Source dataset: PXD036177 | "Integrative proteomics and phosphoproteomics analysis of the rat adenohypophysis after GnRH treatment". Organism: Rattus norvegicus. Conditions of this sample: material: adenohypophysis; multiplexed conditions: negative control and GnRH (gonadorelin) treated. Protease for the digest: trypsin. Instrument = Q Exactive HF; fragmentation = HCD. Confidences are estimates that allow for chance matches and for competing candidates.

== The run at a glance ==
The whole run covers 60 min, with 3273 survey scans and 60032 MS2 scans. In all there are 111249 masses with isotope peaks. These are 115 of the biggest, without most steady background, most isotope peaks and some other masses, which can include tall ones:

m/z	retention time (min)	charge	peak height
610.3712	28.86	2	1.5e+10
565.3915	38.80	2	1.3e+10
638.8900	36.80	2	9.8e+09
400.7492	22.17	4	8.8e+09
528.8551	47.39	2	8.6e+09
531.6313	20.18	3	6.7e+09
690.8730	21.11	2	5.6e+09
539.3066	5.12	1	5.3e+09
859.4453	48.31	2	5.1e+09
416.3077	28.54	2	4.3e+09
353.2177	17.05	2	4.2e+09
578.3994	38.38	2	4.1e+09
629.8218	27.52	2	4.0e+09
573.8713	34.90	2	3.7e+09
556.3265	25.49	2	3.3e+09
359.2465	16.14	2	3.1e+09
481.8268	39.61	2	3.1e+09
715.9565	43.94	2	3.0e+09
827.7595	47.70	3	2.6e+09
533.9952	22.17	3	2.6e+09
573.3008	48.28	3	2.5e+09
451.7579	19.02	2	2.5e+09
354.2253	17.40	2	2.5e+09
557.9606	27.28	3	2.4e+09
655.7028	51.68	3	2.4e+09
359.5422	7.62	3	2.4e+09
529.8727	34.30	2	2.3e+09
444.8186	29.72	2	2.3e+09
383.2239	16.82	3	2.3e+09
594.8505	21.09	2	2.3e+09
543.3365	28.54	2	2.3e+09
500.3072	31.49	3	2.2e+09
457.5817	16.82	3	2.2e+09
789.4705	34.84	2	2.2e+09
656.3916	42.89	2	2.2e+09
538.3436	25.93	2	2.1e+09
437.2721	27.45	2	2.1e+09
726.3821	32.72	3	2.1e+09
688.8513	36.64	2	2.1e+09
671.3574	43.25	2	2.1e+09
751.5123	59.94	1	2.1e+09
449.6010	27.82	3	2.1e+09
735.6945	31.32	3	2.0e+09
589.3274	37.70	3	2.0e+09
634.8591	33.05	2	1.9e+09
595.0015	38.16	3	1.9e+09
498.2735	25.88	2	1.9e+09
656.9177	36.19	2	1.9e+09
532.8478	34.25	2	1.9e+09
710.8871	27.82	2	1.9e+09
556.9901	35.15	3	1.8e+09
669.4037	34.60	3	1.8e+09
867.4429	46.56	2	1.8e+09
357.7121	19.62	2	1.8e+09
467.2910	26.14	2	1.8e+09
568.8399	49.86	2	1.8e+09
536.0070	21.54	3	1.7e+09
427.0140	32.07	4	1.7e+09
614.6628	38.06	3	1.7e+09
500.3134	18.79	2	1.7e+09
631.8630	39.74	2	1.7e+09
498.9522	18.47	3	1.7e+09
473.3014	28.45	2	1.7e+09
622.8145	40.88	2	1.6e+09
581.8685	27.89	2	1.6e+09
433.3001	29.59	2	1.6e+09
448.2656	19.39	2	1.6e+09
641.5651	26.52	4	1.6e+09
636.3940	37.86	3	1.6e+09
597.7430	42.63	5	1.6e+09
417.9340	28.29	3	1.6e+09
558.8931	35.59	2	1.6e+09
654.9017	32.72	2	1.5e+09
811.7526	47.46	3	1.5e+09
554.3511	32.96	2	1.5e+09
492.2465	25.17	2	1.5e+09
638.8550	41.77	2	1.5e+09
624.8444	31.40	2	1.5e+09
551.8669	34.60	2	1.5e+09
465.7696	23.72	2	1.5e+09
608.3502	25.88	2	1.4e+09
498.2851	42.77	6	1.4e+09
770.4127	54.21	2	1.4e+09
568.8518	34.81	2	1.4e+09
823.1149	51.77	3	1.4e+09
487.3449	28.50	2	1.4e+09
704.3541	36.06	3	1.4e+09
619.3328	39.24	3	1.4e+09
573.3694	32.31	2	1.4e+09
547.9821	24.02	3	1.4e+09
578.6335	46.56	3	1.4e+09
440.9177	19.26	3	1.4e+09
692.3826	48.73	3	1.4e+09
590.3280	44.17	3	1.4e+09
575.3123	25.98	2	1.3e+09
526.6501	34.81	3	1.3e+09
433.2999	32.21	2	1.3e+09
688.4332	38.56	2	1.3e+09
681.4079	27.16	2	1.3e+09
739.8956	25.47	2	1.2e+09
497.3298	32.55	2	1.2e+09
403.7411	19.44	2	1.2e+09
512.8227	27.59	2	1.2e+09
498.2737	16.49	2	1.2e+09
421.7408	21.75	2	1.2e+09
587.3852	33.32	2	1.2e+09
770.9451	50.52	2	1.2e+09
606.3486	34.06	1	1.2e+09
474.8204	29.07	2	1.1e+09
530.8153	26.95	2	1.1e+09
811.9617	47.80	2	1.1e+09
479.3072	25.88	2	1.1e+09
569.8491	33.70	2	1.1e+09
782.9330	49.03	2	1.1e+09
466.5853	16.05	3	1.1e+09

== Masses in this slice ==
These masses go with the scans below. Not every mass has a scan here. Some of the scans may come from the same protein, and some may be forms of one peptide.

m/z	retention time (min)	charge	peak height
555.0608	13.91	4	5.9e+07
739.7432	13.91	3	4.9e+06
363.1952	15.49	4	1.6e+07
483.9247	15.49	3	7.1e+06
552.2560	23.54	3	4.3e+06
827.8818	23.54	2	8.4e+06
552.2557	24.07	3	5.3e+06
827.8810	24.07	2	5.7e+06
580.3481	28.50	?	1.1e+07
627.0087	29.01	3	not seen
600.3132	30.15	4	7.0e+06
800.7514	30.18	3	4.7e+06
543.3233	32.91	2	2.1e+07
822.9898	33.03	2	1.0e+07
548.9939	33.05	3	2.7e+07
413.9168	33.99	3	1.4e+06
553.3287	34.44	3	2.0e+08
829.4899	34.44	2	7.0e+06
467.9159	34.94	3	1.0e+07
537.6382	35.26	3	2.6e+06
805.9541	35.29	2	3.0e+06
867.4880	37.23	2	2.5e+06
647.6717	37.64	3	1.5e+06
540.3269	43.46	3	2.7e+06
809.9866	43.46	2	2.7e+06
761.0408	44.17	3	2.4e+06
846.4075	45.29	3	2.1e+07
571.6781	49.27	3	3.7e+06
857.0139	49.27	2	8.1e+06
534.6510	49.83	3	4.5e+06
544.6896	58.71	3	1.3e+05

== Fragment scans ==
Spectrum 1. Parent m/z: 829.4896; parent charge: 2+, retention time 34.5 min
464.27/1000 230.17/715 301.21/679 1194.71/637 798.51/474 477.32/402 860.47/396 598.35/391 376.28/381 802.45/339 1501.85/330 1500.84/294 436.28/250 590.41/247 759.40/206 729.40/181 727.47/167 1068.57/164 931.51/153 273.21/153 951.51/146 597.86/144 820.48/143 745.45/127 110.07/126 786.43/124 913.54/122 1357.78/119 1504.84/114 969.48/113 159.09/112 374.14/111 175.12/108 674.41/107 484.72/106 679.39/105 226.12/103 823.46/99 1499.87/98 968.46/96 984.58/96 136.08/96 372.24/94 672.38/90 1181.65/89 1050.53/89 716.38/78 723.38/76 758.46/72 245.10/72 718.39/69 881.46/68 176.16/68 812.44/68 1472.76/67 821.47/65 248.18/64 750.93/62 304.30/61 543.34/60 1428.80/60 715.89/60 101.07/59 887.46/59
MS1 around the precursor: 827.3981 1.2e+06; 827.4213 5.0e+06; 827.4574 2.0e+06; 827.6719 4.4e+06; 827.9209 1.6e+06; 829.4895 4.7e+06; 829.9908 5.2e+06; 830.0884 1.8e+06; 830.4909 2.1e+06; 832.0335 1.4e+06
Explained peaks: 110.07 is imm(H), 136.08 is imm(Y), 230.17 is tag ion, 273.21 is a1, 301.21 is b1, 376.28 is y1, 436.28 is a2, 464.27 is b2, 477.32 is y2, 590.41 is y3, 597.86 is y9++, 674.41 is b4, 679.39 is y10++, 727.47 is y4, 745.45 is b5, 798.51 is y5, 820.48 is precursor-H2O++, 860.47 is b6, 913.54 is y6, 931.51 is b7, 984.58 is y7, 1068.57 is b8, 1181.65 is b9, 1194.71 is y9, 1357.78 is y10
Candidate peptides:
- [TMT6plex]-AYPLADAHLTK[TMT6plex], probability 0.99
From: NHP2-like protein 1 (Snu13, P55770)

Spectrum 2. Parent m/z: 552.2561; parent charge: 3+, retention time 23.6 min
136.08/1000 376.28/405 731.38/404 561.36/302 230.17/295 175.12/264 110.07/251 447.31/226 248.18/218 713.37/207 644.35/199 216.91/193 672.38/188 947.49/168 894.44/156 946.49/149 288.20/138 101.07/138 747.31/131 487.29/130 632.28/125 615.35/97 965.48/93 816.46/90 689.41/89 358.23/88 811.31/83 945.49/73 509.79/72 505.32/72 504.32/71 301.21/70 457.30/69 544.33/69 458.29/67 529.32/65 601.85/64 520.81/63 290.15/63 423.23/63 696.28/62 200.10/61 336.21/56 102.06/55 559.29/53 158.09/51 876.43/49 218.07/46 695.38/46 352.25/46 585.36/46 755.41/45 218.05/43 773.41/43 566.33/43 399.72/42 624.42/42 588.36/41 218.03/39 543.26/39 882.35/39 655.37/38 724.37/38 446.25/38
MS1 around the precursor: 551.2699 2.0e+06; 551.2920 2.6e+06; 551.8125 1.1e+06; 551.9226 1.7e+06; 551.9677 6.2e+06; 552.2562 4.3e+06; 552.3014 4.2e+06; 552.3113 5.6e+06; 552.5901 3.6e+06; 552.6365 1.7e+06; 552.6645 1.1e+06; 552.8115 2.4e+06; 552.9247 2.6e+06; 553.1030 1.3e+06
Explained peaks: 101.07 is imm(Q), 102.06 is imm(E), 158.09 is y1-NH3, 175.12 is y1, 230.17 is tag ion, 301.21 is b1, 487.29 is b2, 615.35 is b3, 632.28 is y6-CH4SO, 696.28 is y6, 747.31 is y7-CH4SO, 755.41 is b5-H2O, 773.41 is b5, 811.31 is y7, 882.35 is y8
Candidate peptides:
- [TMT6plex]-AWQGTADGGM[Oxidation]MER, probability 0.50
- [TMT6plex]-AWQGTADGGMM[Oxidation]ER, probability 0.35
From: Scaffold attachment factor B1 (Safb, O88453)

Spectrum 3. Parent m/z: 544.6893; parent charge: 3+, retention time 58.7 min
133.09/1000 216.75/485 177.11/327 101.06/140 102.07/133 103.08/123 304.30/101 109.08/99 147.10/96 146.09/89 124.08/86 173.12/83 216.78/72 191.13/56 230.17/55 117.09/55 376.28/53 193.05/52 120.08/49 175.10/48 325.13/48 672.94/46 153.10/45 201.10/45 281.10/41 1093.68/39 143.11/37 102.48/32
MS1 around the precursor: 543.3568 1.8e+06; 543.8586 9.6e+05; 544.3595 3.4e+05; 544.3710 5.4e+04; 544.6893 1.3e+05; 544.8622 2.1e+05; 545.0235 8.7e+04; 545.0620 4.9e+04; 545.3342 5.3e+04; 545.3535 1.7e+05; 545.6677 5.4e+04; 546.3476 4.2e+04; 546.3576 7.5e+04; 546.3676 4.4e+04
Explained peaks: none made
Candidate peptides: not identified

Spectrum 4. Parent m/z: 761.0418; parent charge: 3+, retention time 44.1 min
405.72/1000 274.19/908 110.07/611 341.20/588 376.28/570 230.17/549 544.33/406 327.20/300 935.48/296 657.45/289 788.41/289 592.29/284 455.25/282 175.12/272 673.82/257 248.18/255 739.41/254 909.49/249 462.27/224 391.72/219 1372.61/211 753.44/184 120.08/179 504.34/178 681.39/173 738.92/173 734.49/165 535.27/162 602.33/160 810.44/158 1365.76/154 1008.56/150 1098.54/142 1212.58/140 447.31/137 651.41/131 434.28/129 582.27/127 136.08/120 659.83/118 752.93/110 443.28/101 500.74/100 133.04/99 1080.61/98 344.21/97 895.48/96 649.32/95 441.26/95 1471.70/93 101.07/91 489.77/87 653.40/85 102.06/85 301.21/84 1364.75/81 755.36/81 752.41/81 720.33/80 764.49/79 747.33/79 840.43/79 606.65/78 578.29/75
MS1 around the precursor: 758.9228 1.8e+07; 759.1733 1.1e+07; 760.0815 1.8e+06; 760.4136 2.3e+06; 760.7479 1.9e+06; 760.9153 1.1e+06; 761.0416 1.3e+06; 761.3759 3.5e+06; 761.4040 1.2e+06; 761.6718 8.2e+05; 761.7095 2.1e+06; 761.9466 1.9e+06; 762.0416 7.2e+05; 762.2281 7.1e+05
Explained peaks: 102.06 is imm(E), 110.07 is imm(H), 120.08 is imm(F), 133.04 is imm(C(cam)), 136.08 is imm(Y), 175.12 is y1, 230.17 is tag ion, 274.19 is y2, 341.20 is b5++, 405.72 is b6++, 455.25 is b7++, 535.27 is b8++, 544.33 is b4, 592.29 is b9++, 602.33 is y5, 673.82 is b10++, 681.39 is b5, 755.36 is precursor-NH3+++, 788.41 is y6, 810.44 is b6, 935.48 is y7, 1098.54 is y8, 1212.58 is y9, 1372.61 is y10
Candidate peptides:
- [TMT6plex]-GVTGHEVC[Carbamidomethyl]NYFWNVDVR, probability 0.99
From: Ceramide transfer protein (Cert1, D4ACN6)

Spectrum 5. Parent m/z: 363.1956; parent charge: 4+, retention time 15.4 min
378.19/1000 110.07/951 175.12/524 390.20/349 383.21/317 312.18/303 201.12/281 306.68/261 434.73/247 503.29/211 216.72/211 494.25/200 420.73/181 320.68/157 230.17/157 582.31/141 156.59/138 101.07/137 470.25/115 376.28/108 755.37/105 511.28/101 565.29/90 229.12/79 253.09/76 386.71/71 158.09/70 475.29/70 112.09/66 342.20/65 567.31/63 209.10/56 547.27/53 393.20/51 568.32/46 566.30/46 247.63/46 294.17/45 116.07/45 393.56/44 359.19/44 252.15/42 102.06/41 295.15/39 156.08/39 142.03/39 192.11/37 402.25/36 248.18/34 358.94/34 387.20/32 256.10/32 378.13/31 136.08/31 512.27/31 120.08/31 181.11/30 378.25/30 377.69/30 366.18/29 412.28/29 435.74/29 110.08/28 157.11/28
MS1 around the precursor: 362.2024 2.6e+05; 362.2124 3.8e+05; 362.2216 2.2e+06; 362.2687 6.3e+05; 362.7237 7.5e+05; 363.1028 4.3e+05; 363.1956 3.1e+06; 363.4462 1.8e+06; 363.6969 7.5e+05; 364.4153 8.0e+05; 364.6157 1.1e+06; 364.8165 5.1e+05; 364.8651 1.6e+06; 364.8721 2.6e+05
Explained peaks: 101.07 is imm(Q), 110.07 is imm(H), 112.09 is imm(R-NH3), 156.59 is y2++, 157.11 is y1-H2O, 158.09 is y1-NH3, 175.12 is y1, 181.11 is AH-CO internal, 192.11 is y3++, 201.12 is DI-CO internal, 209.10 is AH internal, 229.12 is DI internal, 230.17 is tag ion, 247.63 is y4-NH3++, 253.09 is HD internal, 294.17 is y2-H2O, 295.15 is y2-NH3, 312.18 is y2, 320.68 is b3++, 358.94 is precursor-NH3++++, 378.19 is b4++, 383.21 is y3, 390.20 is b1, 434.73 is b5++, 470.25 is b6++, 475.29 is a2, 494.25 is y4-NH3, 503.29 is b2, 511.28 is y4, 565.29 is y5-NH3, 582.31 is y5, 755.37 is b4
Candidate peptides:
- [TMT6plex]-C[Carbamidomethyl]LHDIAQAHR, probability 0.99
From: AKT1 substrate 1 (Proline-rich) (Predicted), isoform CRA_e (Akt1s1_predicted, A6JAT0)

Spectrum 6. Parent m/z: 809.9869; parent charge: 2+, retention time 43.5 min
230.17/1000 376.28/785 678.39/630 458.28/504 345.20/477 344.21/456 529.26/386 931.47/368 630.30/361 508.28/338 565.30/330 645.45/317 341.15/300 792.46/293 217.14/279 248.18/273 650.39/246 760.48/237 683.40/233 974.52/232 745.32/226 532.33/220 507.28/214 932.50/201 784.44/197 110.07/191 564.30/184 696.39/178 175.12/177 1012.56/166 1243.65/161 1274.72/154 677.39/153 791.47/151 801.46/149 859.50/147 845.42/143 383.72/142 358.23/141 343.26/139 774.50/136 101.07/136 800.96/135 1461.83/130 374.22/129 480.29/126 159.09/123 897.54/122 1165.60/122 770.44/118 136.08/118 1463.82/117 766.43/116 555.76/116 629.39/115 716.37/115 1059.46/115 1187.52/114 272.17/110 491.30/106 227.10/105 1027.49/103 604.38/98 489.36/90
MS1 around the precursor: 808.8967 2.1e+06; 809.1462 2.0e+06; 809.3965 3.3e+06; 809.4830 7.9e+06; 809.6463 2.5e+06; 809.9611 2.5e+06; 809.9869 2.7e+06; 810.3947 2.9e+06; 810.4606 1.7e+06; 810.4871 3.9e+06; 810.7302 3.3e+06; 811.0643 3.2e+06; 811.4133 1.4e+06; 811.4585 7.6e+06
Explained peaks: 101.07 is imm(Q), 230.17 is tag ion, 358.23 is b1, 376.28 is y1, 489.36 is y2, 629.39 is b4, 645.45 is y4, 760.48 is y5, 801.46 is precursor-NH3++, 859.50 is b6, 974.52 is b7
Candidate peptides:
- [TMT6plex]-QSALMVN[Deamidated]GVLK[TMT6plex], probability 0.99
From: SWI/SNF-related matrix-associated actin-dependent regulator of chromatin subfamily A member 4 (Smarca4, Q8K1P7)

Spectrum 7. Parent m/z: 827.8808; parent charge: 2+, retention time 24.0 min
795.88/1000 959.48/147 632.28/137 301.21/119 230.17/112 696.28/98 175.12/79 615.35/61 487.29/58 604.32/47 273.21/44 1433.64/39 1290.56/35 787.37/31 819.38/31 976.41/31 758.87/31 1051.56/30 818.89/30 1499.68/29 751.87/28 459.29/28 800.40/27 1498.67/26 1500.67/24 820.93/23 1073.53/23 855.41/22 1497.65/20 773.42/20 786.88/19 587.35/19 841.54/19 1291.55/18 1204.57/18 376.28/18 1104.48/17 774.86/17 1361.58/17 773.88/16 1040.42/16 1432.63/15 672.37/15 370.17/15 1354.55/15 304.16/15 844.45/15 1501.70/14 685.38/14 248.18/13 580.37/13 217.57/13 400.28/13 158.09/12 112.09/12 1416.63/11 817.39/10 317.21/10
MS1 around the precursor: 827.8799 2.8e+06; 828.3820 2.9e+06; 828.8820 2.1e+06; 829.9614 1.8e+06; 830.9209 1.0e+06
Explained peaks: 112.09 is imm(R-NH3), 158.09 is y1-NH3, 175.12 is y1, 230.17 is tag ion, 273.21 is a1, 301.21 is b1, 304.16 is y2, 459.29 is a2, 487.29 is b2, 587.35 is a3, 615.35 is b3, 632.28 is y6-CH4SO, 672.37 is b4, 696.28 is y6, 773.42 is b5, 795.88 is precursor-CH4SO++, 819.38 is precursor-NH3++, 844.45 is b6, 959.48 is b7, 976.41 is y10-CH4SO, 1040.42 is y10, 1073.53 is b9, 1204.57 is b10, 1290.56 is y12-CH4SO, 1354.55 is y12
Candidate peptides:
- [TMT6plex]-AWQGTADGGMM[Oxidation]ER, probability 0.90
- [TMT6plex]-AWQGTADGGM[Oxidation]MER, probability 0.10
From: Scaffold attachment factor B1 (Safb, O88453)

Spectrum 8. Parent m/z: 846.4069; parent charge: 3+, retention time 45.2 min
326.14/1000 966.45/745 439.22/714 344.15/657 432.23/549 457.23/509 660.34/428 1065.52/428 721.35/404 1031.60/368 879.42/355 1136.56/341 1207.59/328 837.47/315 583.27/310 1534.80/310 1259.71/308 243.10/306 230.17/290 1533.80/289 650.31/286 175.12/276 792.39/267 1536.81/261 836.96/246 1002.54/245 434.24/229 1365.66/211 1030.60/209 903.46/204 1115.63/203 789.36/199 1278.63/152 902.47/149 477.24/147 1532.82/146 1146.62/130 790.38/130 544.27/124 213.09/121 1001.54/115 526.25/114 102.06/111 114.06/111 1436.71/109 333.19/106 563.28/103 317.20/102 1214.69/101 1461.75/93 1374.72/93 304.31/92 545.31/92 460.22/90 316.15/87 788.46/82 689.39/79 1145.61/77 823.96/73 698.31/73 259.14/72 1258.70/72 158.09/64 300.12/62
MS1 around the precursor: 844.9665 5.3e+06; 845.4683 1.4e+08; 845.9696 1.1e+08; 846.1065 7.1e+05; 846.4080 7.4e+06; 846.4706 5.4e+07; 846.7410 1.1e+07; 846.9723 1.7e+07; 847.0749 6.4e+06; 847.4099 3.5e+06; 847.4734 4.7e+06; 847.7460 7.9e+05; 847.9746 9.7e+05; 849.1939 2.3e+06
Explained peaks: 102.06 is imm(E), 114.06 is b1, 158.09 is y1-NH3, 175.12 is y1, 243.10 is b2, 259.14 is y2-NH3, 316.15 is a3, 326.14 is b3-H2O, 333.19 is y3, 344.15 is b3, 434.24 is y4, 439.22 is b4-H2O, 457.23 is b4, 526.25 is b5-H2O, 544.27 is b5, 563.28 is y5, 583.27 is b6-H2O, 650.31 is y6, 721.35 is y7, 792.39 is y8, 879.42 is y9, 966.45 is y10, 1065.52 is y11, 1136.56 is y12, 1207.59 is y13, 1278.63 is y14, 1365.66 is y15, 1436.71 is y16
Candidate peptides:
- [Acetyl]-AETLSGLGDSGAASAAAVSSAASETGTR, probability 0.99
From: Scaffold attachment factor B1 (Safb, O88453)
Likely also present: [TMT6plex]-SDIDEIVLVGGSTR [z=2] - 432.23 is b2, 477.24 is y5, 545.31 is b3, 660.34 is b4, 689.39 is y7, 788.46 is y8, 902.47 is b6, 1001.54 is b7, 1030.60 is y10, 1145.61 is y11, 1258.70 is y12

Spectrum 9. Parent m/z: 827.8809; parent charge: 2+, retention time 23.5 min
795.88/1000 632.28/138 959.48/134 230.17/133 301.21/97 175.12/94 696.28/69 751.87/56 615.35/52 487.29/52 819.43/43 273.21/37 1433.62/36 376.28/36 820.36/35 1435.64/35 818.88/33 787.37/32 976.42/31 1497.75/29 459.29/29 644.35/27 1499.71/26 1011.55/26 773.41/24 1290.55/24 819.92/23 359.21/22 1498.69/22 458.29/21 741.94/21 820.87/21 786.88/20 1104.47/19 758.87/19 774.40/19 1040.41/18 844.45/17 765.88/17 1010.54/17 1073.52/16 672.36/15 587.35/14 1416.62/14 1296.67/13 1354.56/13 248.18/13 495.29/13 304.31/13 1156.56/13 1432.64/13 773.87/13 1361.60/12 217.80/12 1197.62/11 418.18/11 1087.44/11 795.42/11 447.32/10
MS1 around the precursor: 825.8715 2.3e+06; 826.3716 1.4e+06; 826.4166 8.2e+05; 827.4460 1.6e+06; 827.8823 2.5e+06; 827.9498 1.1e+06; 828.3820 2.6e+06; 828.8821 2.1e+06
The same precursor as scan 7. A modification may sit on another residue here, which would move the fragments between the two sites. Recurring here: scan 7's b5, b6, b7, b9, y1, y6, y10 and y12.
Explained peaks: 175.12 is y1, 230.17 is tag ion, 273.21 is a1, 301.21 is b1, 418.18 is y3-NH3, 459.29 is a2, 487.29 is b2, 587.35 is a3, 615.35 is b3, 632.28 is y6-CH4SO, 672.36 is b4, 696.28 is y6, 773.41 is b5, 795.88 is precursor-CH4SO++, 844.45 is b6, 959.48 is b7, 976.42 is y10-CH4SO, 1040.41 is y10, 1073.52 is b9, 1156.56 is b10-CH4SO, 1290.55 is y12-CH4SO, 1354.56 is y12
Candidate peptides:
- [TMT6plex]-AWQGTADGGM[Oxidation]MER, probability 0.75
- [TMT6plex]-AWQGTADGGMM[Oxidation]ER, probability 0.20
From: Scaffold attachment factor B1 (Safb, O88453)

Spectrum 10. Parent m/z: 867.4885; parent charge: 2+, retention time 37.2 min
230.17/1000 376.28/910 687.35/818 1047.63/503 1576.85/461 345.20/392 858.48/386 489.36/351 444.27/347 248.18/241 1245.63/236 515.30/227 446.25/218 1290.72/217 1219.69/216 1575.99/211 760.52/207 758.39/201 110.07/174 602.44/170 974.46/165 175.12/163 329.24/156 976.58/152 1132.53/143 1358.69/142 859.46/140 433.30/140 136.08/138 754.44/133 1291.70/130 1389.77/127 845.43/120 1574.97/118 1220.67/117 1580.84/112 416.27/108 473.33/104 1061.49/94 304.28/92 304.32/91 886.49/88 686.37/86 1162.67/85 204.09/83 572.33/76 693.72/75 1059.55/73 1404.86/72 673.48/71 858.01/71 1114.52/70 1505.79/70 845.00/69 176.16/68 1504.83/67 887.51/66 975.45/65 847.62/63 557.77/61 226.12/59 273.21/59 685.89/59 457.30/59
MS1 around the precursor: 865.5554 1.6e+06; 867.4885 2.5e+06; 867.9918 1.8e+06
Explained peaks: 230.17 is tag ion, 345.20 is b1, 376.28 is y1, 416.27 is a2, 444.27 is b2, 489.36 is y2, 515.30 is b3, 572.33 is b4, 602.44 is y3, 673.48 is y4, 687.35 is b5, 758.39 is b6, 760.52 is y5, 845.43 is b7, 858.48 is precursor-H2O++, 974.46 is b8, 976.58 is y7, 1047.63 is y8, 1061.49 is b9, 1114.52 is b10-H2O, 1132.53 is b10, 1162.67 is y9, 1219.69 is y10, 1245.63 is b11, 1290.72 is y11, 1358.69 is b12, 1389.77 is y12
Candidate peptides:
- [TMT6plex]-DVAGDASESALLK[TMT6plex], probability 0.99
From: Sodium/potassium-transporting ATPase subunit alpha-3 (Atp1a3, P06687)

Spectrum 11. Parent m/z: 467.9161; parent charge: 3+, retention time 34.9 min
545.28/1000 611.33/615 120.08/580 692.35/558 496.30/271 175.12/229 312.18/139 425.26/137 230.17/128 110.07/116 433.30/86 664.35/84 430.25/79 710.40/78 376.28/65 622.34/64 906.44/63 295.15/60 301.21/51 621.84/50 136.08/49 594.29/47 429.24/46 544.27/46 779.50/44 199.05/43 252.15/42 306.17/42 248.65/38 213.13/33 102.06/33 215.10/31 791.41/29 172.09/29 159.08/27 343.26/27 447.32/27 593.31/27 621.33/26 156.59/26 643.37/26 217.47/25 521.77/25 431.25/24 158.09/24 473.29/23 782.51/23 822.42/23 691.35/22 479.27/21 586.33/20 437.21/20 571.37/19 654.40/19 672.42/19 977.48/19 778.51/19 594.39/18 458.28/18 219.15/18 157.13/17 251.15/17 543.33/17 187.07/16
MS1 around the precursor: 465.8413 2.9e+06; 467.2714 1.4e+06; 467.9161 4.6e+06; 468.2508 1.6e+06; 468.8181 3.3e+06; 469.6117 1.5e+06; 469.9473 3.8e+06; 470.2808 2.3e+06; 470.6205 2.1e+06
Explained peaks: 102.06 is imm(E), 110.07 is imm(H), 120.08 is imm(F), 156.59 is y2++, 158.09 is y1-NH3, 159.08 is DA-CO internal, 175.12 is y1, 187.07 is DA internal, 213.13 is y3++, 215.10 is VD internal, 230.17 is tag ion, 248.65 is y4++, 251.15 is LH internal, 295.15 is y2-NH3, 301.21 is b1, 306.17 is y5++, 312.18 is y2, 425.26 is y3, 429.24 is y7++, 430.25 is b2, 437.21 is DALH internal, 479.27 is y4-NH3, 496.30 is y4, 545.28 is b3, 593.31 is y5-H2O, 611.33 is y5, 664.35 is a4, 692.35 is b4, 710.40 is y6, 791.41 is b5, 906.44 is b6, 977.48 is b7
Candidate peptides:
- [TMT6plex]-AEDFVDALHR, probability 0.99
From: Far upstream element binding protein 3 (Fubp3, G3V829)

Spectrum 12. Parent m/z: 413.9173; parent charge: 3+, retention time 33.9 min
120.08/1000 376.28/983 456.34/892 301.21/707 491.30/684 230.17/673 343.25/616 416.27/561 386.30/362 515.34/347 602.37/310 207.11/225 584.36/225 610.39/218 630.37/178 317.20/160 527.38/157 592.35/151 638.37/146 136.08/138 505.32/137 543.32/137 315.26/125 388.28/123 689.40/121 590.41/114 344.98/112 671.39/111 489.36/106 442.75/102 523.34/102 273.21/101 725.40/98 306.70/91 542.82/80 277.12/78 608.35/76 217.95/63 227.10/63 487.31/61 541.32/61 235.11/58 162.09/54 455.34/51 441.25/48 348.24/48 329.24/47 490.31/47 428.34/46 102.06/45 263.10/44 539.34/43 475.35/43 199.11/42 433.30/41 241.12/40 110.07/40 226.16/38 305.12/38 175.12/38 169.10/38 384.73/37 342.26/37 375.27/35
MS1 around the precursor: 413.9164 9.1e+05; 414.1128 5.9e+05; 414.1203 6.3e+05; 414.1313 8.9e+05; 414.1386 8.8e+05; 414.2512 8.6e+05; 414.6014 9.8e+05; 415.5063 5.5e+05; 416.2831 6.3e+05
Explained peaks: 120.08 is imm(F), 230.17 is tag ion, 317.20 is b1, 376.28 is y1, 388.28 is a2, 416.27 is b2, 491.30 is y2, 515.34 is b3, 584.36 is b4-H2O, 602.37 is b4, 638.37 is y3, 725.40 is y4
Candidate peptides:
- [TMT6plex]-SVVSFDK[TMT6plex], probability 0.99
From: Scaffold attachment factor B1 (Safb, O88453)

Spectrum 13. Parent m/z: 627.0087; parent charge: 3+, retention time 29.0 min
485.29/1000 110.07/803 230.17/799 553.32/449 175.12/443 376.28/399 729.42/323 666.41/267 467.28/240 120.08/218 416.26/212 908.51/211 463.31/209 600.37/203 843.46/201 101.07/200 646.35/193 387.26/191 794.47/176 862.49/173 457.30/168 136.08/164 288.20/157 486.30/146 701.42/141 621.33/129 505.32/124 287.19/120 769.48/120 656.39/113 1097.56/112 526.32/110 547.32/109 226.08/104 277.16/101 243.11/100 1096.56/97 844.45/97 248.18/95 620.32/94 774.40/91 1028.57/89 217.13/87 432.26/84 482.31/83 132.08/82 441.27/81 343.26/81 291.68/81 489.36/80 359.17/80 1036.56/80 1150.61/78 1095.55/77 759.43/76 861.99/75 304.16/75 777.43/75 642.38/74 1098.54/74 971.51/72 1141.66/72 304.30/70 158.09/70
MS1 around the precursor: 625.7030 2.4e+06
Explained peaks: 101.07 is imm(Q), 110.07 is imm(H), 120.08 is imm(F), 158.09 is y1-NH3, 175.12 is y1, 230.17 is tag ion, 243.11 is NQ internal, 277.16 is y4++, 287.19 is b1, 288.20 is y2, 359.17 is PFN internal, 416.26 is y3, 457.30 is a3, 467.28 is b3-H2O, 485.29 is b3, 553.32 is y4, 666.41 is y5, 701.42 is a5, 729.42 is b5, 777.43 is y6-NH3, 794.47 is y6, 843.46 is b6, 908.51 is y7, 1036.56 is y8, 1150.61 is y9
Candidate peptides:
- [TMT6plex]-GPTPFNQNQLHQLR, probability 0.99
From: SWI/SNF-related matrix-associated actin-dependent regulator of chromatin subfamily A member 4 (Smarca4, Q8K1P7)

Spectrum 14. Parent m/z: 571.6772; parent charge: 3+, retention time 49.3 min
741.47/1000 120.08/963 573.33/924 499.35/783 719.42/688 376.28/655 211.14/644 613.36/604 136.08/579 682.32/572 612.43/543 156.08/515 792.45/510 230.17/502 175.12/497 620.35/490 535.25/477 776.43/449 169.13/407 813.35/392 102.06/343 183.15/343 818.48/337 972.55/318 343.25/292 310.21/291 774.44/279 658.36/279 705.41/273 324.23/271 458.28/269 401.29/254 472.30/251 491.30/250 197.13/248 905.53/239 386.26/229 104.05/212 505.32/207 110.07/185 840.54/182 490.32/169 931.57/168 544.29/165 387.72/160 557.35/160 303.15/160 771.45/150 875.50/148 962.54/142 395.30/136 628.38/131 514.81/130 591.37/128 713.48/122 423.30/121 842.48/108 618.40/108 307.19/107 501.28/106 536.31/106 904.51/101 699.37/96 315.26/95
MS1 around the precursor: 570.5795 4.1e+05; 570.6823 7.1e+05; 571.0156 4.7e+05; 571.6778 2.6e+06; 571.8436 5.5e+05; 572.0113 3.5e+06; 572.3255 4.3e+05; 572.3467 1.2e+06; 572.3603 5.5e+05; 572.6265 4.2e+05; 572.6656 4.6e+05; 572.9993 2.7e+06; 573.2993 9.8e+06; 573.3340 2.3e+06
Explained peaks: 102.06 is imm(E), 136.08 is imm(Y), 175.12 is y1, 230.17 is tag ion, 307.19 is y5++, 386.26 is b2, 401.29 is y3, 499.35 is b3, 612.43 is b4, 713.48 is a5, 741.47 is b5, 776.43 is y6, 875.50 is y7, 972.55 is y8
Candidate peptides:
- [TMT6plex]-GVLIEPVYPDIIR, probability 0.99
From: Serine/threonine-protein phosphatase 2A 56 kDa regulatory subunit beta isoform (Ppp2r5b, Q80W83)

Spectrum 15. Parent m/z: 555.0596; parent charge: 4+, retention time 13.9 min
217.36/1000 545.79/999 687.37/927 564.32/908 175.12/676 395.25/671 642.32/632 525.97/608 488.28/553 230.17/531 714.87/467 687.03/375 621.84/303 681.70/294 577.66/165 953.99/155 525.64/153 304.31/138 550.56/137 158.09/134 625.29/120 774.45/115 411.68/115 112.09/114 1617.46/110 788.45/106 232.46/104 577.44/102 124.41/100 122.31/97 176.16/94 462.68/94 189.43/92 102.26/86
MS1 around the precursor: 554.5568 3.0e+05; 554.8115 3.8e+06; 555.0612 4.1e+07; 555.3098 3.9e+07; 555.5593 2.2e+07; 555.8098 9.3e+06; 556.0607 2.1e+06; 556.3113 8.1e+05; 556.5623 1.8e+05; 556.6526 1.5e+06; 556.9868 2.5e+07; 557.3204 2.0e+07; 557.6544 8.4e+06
Explained peaks: 112.09 is imm(R-NH3), 158.09 is y1-NH3, 175.12 is y1, 230.17 is tag ion, 395.25 is b3++, 488.28 is b5++, 525.97 is b8+++, 545.79 is b6++, 550.56 is precursor-H2O++++, 564.32 is y8++, 621.84 is y9++, 642.32 is y6, 681.70 is b13+++, 714.87 is y11++, 788.45 is b8++
Candidate peptides:
- [TMT6plex]-SK[TMT6plex]DADDQK[TMT6plex]PGPSER, probability 0.90
From: Scaffold attachment factor B1 (Safb, O88453)

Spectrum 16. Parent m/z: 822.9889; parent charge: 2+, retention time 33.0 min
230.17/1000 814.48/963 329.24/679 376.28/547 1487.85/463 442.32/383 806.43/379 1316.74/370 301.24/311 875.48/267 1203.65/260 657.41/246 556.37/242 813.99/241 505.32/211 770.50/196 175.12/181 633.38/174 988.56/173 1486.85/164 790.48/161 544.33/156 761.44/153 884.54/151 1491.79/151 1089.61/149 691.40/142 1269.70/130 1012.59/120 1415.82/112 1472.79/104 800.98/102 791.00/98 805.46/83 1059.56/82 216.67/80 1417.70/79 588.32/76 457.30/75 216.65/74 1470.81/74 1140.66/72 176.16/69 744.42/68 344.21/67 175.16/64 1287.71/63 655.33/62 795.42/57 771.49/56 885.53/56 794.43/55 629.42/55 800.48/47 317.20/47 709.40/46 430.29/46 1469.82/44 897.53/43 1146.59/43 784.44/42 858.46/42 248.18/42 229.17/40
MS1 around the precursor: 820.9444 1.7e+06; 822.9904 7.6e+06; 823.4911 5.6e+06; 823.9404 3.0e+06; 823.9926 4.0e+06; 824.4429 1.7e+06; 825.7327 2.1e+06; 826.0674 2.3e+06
Explained peaks: 230.17 is tag ion, 301.24 is a1, 329.24 is b1, 376.28 is y1, 442.32 is b2, 505.32 is y2, 556.37 is b3, 629.42 is a4, 633.38 is y3, 657.41 is b4, 744.42 is y4-NH3, 761.44 is y4, 770.50 is b5, 813.99 is precursor-H2O++, 814.48 is precursor-NH3++, 858.46 is y5-NH3, 875.48 is y5, 884.54 is b6, 988.56 is y6, 1012.59 is b7, 1089.61 is y7, 1140.66 is b8, 1203.65 is y8, 1269.70 is b9, 1316.74 is y9
Candidate peptides:
- [TMT6plex]-VLNTLNQQEK[TMT6plex], probability 0.99
From: Golgi brefeldin A resistant guanine nucleotide exchange factor 1 (Gbf1, F1M8X9)

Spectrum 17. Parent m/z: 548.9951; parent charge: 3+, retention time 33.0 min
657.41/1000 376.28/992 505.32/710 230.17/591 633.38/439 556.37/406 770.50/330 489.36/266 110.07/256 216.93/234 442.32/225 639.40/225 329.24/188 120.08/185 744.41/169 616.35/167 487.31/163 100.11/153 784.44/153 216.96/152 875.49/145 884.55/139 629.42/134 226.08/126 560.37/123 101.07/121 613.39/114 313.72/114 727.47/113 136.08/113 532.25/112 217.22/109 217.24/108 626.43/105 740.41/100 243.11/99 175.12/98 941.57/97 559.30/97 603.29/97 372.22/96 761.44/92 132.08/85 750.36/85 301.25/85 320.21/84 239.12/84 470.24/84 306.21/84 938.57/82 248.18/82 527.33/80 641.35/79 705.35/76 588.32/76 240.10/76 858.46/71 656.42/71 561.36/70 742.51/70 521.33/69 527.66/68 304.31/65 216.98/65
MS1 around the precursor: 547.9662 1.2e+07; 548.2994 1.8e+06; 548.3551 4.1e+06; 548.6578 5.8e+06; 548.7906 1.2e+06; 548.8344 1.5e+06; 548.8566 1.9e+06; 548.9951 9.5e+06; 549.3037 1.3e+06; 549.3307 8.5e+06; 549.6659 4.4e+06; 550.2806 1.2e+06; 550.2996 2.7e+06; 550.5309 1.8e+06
Same neutral mass as scan 16, in a different charge state and at about the same time. Shared peaks include scan 16's b4, b5, b6, y1, y2, y3, y4 and y5.
Explained peaks: 101.07 is imm(Q), 230.17 is tag ion, 243.11 is NQ internal, 301.25 is a1, 329.24 is b1, 372.22 is y4-H2O++, 376.28 is y1, 442.32 is b2, 487.31 is y2-H2O, 505.32 is y2, 556.37 is b3, 616.35 is y3-NH3, 629.42 is a4, 633.38 is y3, 639.40 is b4-H2O, 657.41 is b4, 744.41 is y4-NH3, 761.44 is y4, 770.50 is b5, 858.46 is y5-NH3, 875.49 is y5, 884.55 is b6
Candidate peptides:
- [TMT6plex]-VLNTLNQQEK[TMT6plex], probability 0.99
From: Golgi brefeldin A resistant guanine nucleotide exchange factor 1 (Gbf1, F1M8X9)

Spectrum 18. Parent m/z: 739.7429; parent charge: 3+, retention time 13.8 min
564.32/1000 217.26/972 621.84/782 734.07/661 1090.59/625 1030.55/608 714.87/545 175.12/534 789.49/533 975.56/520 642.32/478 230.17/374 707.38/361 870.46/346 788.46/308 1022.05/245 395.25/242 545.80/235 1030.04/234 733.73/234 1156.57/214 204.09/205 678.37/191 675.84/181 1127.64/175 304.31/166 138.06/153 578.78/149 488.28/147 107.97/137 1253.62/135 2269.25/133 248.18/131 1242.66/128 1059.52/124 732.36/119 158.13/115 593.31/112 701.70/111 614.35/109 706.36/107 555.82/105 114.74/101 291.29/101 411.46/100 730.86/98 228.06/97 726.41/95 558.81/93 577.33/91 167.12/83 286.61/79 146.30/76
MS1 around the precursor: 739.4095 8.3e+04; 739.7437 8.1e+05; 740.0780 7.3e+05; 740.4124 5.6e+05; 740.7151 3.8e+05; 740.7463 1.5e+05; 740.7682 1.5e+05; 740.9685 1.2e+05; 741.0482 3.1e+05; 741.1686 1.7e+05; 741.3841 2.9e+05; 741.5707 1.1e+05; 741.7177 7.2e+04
Same neutral mass as scan 15, at another charge and at about the same time. Recurring here: scan 15's b5++, b6++, b8++, y1, y6, y8++, y9++ and y11++.
Explained peaks: 175.12 is y1, 230.17 is tag ion, 395.25 is b3++, 488.28 is b5++, 545.80 is b6++, 555.82 is y8-NH3++, 564.32 is y8++, 621.84 is y9++, 642.32 is y6, 706.36 is y11-NH3++, 714.87 is y11++, 733.73 is precursor-H2O+++, 734.07 is precursor-NH3+++, 788.46 is b8++, 789.49 is b3, 975.56 is b5, 1022.05 is b13++, 1090.59 is b6, 1127.64 is y8, 1242.66 is y9
Candidate peptides:
- [TMT6plex]-SK[TMT6plex]DADDQK[TMT6plex]PGPSER, probability 0.90
From: Scaffold attachment factor B1 (Safb, O88453)

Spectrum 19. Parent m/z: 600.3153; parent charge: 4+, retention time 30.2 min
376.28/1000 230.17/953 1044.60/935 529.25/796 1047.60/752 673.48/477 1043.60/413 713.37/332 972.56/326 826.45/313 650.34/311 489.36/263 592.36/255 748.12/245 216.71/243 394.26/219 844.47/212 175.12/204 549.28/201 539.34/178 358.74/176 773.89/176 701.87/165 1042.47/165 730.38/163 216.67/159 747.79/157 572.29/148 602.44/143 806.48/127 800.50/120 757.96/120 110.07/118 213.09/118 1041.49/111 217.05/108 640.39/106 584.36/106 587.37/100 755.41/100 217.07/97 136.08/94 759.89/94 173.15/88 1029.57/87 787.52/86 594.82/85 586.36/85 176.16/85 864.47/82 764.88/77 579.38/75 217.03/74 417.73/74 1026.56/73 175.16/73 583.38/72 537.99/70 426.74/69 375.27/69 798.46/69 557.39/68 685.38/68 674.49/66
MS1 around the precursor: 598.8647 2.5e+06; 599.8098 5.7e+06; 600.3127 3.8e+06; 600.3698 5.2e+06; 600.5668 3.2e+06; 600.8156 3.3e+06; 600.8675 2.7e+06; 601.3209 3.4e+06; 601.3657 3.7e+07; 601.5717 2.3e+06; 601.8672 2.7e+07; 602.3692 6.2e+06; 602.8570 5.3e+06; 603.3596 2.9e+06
Explained peaks: 136.08 is imm(Y), 230.17 is tag ion, 376.28 is y1, 417.73 is y5-H2O++, 426.74 is y5++, 539.34 is y2, 594.82 is b9++, 640.39 is y3, 701.87 is b11++, 730.38 is b12++, 755.41 is y4, 764.88 is b13-H2O++, 773.89 is b13++
Candidate peptides:
- [TMT6plex]-ETARPGFEAVDGSPDTYK[TMT6plex], probability 0.90
From: Golgi brefeldin A resistant guanine nucleotide exchange factor 1 (Gbf1, F1M8X9)

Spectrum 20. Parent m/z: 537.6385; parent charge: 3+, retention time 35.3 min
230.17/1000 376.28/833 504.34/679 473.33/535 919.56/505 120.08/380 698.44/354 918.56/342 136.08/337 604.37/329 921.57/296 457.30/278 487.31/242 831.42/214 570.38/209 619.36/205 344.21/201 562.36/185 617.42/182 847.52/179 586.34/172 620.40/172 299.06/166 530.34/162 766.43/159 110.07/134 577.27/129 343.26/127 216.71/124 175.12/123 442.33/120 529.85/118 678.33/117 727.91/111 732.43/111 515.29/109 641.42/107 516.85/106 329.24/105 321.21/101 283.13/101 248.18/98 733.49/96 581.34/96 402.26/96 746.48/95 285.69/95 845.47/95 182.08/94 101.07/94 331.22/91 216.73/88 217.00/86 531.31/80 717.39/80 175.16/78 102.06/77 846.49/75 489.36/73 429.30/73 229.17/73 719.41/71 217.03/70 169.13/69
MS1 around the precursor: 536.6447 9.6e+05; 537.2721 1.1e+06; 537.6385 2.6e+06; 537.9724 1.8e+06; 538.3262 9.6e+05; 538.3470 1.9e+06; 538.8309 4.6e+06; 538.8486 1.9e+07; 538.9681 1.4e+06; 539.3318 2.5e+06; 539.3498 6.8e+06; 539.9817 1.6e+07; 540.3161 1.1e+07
Explained peaks: 101.07 is imm(Q), 120.08 is imm(F), 230.17 is tag ion, 329.24 is b1, 376.28 is y1, 442.33 is b2, 487.31 is y2-NH3, 504.34 is y2, 570.38 is b3, 619.36 is y3, 641.42 is b4, 698.44 is b5, 766.43 is y4, 845.47 is b6
Candidate peptides:
- [TMT6plex]-VIQAGM[Oxidation]FDQK[TMT6plex], probability 0.99
From: SWI/SNF-related matrix-associated actin-dependent regulator of chromatin subfamily A member 4 (Smarca4, Q8K1P7)

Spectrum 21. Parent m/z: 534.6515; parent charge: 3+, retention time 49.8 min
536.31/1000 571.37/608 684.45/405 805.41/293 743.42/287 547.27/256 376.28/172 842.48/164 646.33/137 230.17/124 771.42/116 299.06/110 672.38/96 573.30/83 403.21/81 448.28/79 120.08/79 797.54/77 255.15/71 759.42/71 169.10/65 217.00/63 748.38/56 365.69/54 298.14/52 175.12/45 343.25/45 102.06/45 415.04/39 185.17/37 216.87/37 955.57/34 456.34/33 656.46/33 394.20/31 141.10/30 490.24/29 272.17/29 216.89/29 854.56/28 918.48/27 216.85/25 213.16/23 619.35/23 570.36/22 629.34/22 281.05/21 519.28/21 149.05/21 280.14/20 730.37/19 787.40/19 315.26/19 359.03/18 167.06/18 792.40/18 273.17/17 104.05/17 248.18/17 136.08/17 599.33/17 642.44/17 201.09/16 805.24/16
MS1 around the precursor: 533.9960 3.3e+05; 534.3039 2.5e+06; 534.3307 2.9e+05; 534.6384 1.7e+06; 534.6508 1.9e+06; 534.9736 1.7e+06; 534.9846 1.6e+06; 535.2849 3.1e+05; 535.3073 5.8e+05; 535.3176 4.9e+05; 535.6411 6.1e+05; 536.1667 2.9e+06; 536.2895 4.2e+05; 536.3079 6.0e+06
Explained peaks: 102.06 is imm(E), 230.17 is tag ion, 315.26 is a1, 343.25 is b1, 365.69 is y4-H2O++, 376.28 is y1, 394.20 is y5-H2O++, 403.21 is y5++, 456.34 is b2, 519.28 is y2-NH3, 536.31 is y2, 571.37 is b3, 619.35 is y3, 656.46 is a4, 684.45 is b4, 730.37 is y4-H2O, 748.38 is y4, 787.40 is y5-H2O, 797.54 is b5, 805.41 is y5, 854.56 is b6
Candidate peptides:
- [TMT6plex]-ILDILGET[Dehydrated]C[Carbamidomethyl]K[TMT6plex], probability 0.80
- [TMT6plex]-ILDILGE[Dehydrated]TC[Carbamidomethyl]K[TMT6plex], probability 0.10
From: Scaffold attachment factor B1 (Safb, O88453)

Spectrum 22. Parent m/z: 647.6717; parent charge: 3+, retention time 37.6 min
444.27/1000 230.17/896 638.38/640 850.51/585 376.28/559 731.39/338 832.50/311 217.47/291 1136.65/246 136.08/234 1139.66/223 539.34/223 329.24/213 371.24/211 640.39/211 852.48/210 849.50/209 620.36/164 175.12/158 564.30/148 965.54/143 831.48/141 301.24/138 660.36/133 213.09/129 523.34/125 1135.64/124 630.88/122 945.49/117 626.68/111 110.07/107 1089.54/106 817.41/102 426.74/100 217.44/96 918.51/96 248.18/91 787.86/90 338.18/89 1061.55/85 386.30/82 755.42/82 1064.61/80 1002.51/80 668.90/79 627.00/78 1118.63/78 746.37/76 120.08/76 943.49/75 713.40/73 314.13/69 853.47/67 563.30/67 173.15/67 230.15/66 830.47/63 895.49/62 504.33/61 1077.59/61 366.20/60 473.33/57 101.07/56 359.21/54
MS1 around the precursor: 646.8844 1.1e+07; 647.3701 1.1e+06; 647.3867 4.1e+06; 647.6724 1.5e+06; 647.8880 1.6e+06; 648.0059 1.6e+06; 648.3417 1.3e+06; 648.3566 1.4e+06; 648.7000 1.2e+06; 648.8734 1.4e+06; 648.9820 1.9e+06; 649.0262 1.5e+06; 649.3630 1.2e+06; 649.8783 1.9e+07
Against scan 19, the neutral mass is about 457.24 Da lighter. Shared peaks include that scan's y1, y2, y3, y4 and y5++.
Explained peaks: 120.08 is imm(F), 136.08 is imm(Y), 230.17 is tag ion, 314.13 is PDT internal, 376.28 is y1, 426.74 is y5++, 539.34 is y2, 640.39 is y3, 660.36 is b4, 731.39 is b5, 755.42 is y4, 830.47 is b6, 852.48 is y5, 945.49 is b7, 1002.51 is b8, 1061.55 is a9, 1089.54 is b9
Candidate peptides:
- [TMT6plex]-PGFEAVDGSPDTYK[TMT6plex], probability 0.99
From: Golgi brefeldin A resistant guanine nucleotide exchange factor 1 (Gbf1, F1M8X9)

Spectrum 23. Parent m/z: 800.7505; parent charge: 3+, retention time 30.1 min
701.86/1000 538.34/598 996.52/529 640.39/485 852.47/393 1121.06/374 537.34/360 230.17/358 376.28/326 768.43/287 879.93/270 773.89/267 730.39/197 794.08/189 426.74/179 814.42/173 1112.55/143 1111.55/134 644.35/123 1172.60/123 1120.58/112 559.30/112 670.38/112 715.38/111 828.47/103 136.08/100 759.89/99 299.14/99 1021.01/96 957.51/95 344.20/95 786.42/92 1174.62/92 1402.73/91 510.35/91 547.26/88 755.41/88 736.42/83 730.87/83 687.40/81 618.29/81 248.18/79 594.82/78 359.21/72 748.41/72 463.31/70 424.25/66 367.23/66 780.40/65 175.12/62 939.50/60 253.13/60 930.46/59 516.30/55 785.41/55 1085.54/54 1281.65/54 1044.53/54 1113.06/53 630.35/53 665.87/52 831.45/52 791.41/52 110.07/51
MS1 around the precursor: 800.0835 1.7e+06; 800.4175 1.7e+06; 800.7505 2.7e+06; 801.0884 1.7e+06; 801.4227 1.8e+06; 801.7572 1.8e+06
Explained peaks: 136.08 is imm(Y), 230.17 is tag ion, 344.20 is b4++, 359.21 is b1, 376.28 is y1, 426.74 is y5++, 559.30 is b8++, 594.82 is b9++, 640.39 is y3, 644.35 is b10++, 670.38 is b4-NH3, 687.40 is b4, 701.86 is b11++, 755.41 is y4, 773.89 is b13++, 794.08 is precursor-H2O+++, 852.47 is y5, 879.93 is b15++, 930.46 is b16++, 939.50 is y6, 996.52 is y7, 1111.55 is y8, 1112.55 is y8 isotope, 1281.65 is y10, 1402.73 is b11
Candidate peptides:
- [TMT6plex]-ETARPGFEAVDGSPDTYK[TMT6plex] at M+2, probability 0.99
From: Golgi brefeldin A resistant guanine nucleotide exchange factor 1 (Gbf1, F1M8X9)

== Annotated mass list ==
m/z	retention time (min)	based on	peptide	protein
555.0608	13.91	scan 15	[TMT6plex]-SK[TMT6plex]DADDQK[TMT6plex]PGPSER	Safb
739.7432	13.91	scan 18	[TMT6plex]-SK[TMT6plex]DADDQK[TMT6plex]PGPSER	Safb
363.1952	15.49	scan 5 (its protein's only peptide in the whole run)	[TMT6plex]-C[Carbamidomethyl]LHDIAQAHR	AKT1 substrate 1 (Proline-rich) (Predicted), isoform CRA_e (A6JAT0) (rests on one peptide)
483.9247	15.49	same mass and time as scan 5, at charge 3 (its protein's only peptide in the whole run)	[TMT6plex]-C[Carbamidomethyl]LHDIAQAHR	AKT1 substrate 1 (Proline-rich) (Predicted), isoform CRA_e (A6JAT0) (rests on one peptide)
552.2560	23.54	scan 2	[TMT6plex]-AWQGTADGGM[Oxidation]MER (site uncertain)	Safb
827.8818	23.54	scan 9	[TMT6plex]-AWQGTADGGM[Oxidation]MER (site uncertain)	Safb
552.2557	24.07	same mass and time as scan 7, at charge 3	[TMT6plex]-AWQGTADGGMM[Oxidation]ER (site uncertain)	Safb
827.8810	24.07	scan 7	[TMT6plex]-AWQGTADGGMM[Oxidation]ER (site uncertain)	Safb
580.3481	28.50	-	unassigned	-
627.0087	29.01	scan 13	[TMT6plex]-GPTPFNQNQLHQLR	Smarca4
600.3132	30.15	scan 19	[TMT6plex]-ETARPGFEAVDGSPDTYK[TMT6plex]	Gbf1
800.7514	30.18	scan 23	[TMT6plex]-ETARPGFEAVDGSPDTYK[TMT6plex] at M+2	Gbf1
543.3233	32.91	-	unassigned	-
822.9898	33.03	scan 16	[TMT6plex]-VLNTLNQQEK[TMT6plex]	Gbf1
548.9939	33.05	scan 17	[TMT6plex]-VLNTLNQQEK[TMT6plex]	Gbf1
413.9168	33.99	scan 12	[TMT6plex]-SVVSFDK[TMT6plex]	Safb
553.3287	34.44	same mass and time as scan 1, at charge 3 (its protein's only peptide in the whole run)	[TMT6plex]-AYPLADAHLTK[TMT6plex]	Snu13 (rests on one peptide)
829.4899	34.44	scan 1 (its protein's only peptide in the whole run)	[TMT6plex]-AYPLADAHLTK[TMT6plex]	Snu13 (rests on one peptide)
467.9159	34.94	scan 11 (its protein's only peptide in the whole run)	[TMT6plex]-AEDFVDALHR	Fubp3 (rests on one peptide)
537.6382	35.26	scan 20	[TMT6plex]-VIQAGM[Oxidation]FDQK[TMT6plex]	Smarca4
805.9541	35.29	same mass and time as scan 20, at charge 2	[TMT6plex]-VIQAGM[Oxidation]FDQK[TMT6plex]	Smarca4
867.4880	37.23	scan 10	[TMT6plex]-DVAGDASESALLK[TMT6plex]	Atp1a3
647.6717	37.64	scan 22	[TMT6plex]-PGFEAVDGSPDTYK[TMT6plex]	Gbf1
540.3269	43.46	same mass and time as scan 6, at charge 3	[TMT6plex]-QSALMVN[Deamidated]GVLK[TMT6plex]	Smarca4
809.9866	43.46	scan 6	[TMT6plex]-QSALMVN[Deamidated]GVLK[TMT6plex]	Smarca4
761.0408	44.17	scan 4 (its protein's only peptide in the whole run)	[TMT6plex]-GVTGHEVC[Carbamidomethyl]NYFWNVDVR	Cert1 (rests on one peptide)
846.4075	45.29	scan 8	[Acetyl]-AETLSGLGDSGAASAAAVSSAASETGTR	Safb
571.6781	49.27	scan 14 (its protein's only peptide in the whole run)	[TMT6plex]-GVLIEPVYPDIIR	Ppp2r5b (rests on one peptide)
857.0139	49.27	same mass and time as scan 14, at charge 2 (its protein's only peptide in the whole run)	[TMT6plex]-GVLIEPVYPDIIR	Ppp2r5b (rests on one peptide)
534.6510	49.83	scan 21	[TMT6plex]-ILDILGET[Dehydrated]C[Carbamidomethyl]K[TMT6plex] (site uncertain)	Safb
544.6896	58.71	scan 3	unassigned	-

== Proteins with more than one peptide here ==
- Scans 2, 7, 8, 9, 12, 15, 18 and 21: 5 peptides of Scaffold attachment factor B1 (Safb, O88453). These scans cover residues 2-29, 216-225, 558-571, 623-629 and 856-868 of its 931 residues.
- Scans 6, 13 and 20: 3 peptides of SWI/SNF-related matrix-associated actin-dependent regulator of chromatin subfamily A member 4 (Smarca4, Q8K1P7). These scans cover residues 168-181, 745-755 and 1228-1237 of its 1613 residues.
- Scans 16, 17, 19, 22 and 23: 3 peptides of Golgi brefeldin A resistant guanine nucleotide exchange factor 1 (Gbf1, F1M8X9). These scans cover residues 597-606 and 608-625 of its 1862 residues.